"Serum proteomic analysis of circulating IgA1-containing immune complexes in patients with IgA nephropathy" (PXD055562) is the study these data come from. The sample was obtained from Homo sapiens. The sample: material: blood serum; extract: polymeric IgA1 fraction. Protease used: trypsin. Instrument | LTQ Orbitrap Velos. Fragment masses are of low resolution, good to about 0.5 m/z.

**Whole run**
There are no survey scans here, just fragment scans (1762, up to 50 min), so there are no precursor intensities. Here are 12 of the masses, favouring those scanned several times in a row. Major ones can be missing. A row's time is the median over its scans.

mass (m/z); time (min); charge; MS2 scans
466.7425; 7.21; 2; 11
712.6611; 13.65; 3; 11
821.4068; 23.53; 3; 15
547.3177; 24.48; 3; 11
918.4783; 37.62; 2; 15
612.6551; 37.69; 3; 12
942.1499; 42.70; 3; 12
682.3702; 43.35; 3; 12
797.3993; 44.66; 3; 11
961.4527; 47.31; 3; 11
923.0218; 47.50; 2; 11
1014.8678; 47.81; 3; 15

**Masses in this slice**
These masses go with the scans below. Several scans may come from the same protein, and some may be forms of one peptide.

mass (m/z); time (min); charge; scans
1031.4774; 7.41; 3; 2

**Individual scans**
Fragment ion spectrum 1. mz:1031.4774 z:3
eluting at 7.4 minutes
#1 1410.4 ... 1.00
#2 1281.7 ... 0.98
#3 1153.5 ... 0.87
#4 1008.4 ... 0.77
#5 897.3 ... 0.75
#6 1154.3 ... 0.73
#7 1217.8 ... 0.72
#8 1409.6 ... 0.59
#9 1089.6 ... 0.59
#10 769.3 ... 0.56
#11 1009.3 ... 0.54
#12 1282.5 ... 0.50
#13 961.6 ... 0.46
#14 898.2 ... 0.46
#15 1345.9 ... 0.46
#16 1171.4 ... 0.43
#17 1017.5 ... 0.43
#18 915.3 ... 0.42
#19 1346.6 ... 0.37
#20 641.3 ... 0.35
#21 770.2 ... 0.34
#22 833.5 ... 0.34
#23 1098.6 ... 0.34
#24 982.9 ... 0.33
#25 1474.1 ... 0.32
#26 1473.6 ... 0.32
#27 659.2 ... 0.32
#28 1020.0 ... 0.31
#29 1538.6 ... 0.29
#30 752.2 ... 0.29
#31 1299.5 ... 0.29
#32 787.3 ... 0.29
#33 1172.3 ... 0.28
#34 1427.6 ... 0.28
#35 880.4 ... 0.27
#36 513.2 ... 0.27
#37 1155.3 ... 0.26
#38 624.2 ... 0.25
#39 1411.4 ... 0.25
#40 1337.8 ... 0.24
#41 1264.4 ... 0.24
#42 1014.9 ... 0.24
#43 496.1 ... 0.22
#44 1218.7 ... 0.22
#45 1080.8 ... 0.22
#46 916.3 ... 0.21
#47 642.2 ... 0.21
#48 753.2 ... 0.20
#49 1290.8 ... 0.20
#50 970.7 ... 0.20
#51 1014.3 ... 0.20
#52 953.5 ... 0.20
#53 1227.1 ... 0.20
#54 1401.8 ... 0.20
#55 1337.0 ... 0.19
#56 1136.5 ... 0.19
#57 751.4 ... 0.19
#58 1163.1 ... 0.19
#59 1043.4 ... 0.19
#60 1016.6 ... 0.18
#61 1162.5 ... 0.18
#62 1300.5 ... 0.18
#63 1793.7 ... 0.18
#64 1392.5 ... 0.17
Putative peptide: ESTSSEKVSQSPSKDSEENPATEERPEK
Estimated probability: 0.90
Protein: Syntaxin-18 (STX18, Q9P2W9)
Fragment annotation: 1153.5 b22(2+) | 897.3 b17(2+) | 1217.8 b23(2+) | 1409.6 b26(2+) | 982.9 b27(3+) | 1474.1 b27(2+) | 1299.5 y11 | 787.3 y6 | 880.4 y15(2+) | 624.2 b12(2+) | 1300.5 y11 13C | 1793.7 b17

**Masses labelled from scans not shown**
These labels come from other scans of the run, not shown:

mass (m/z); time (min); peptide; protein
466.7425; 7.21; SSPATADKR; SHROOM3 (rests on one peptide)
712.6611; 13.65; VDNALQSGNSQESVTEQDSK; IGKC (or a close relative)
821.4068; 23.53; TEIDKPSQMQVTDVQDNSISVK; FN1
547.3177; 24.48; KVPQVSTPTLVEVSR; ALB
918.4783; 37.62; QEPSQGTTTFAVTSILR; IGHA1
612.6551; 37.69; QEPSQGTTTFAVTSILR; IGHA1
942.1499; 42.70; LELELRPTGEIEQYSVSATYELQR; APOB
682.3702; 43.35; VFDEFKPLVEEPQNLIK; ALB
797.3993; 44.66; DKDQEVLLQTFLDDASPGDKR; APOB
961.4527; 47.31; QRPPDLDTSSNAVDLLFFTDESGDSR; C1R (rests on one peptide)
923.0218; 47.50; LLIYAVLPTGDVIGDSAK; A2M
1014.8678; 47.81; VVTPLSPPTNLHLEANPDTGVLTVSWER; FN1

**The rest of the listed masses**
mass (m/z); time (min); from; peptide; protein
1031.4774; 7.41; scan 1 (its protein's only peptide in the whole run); ESTSSEKVSQSPSKDSEENPATEERPEK; STX18 (rests on one peptide)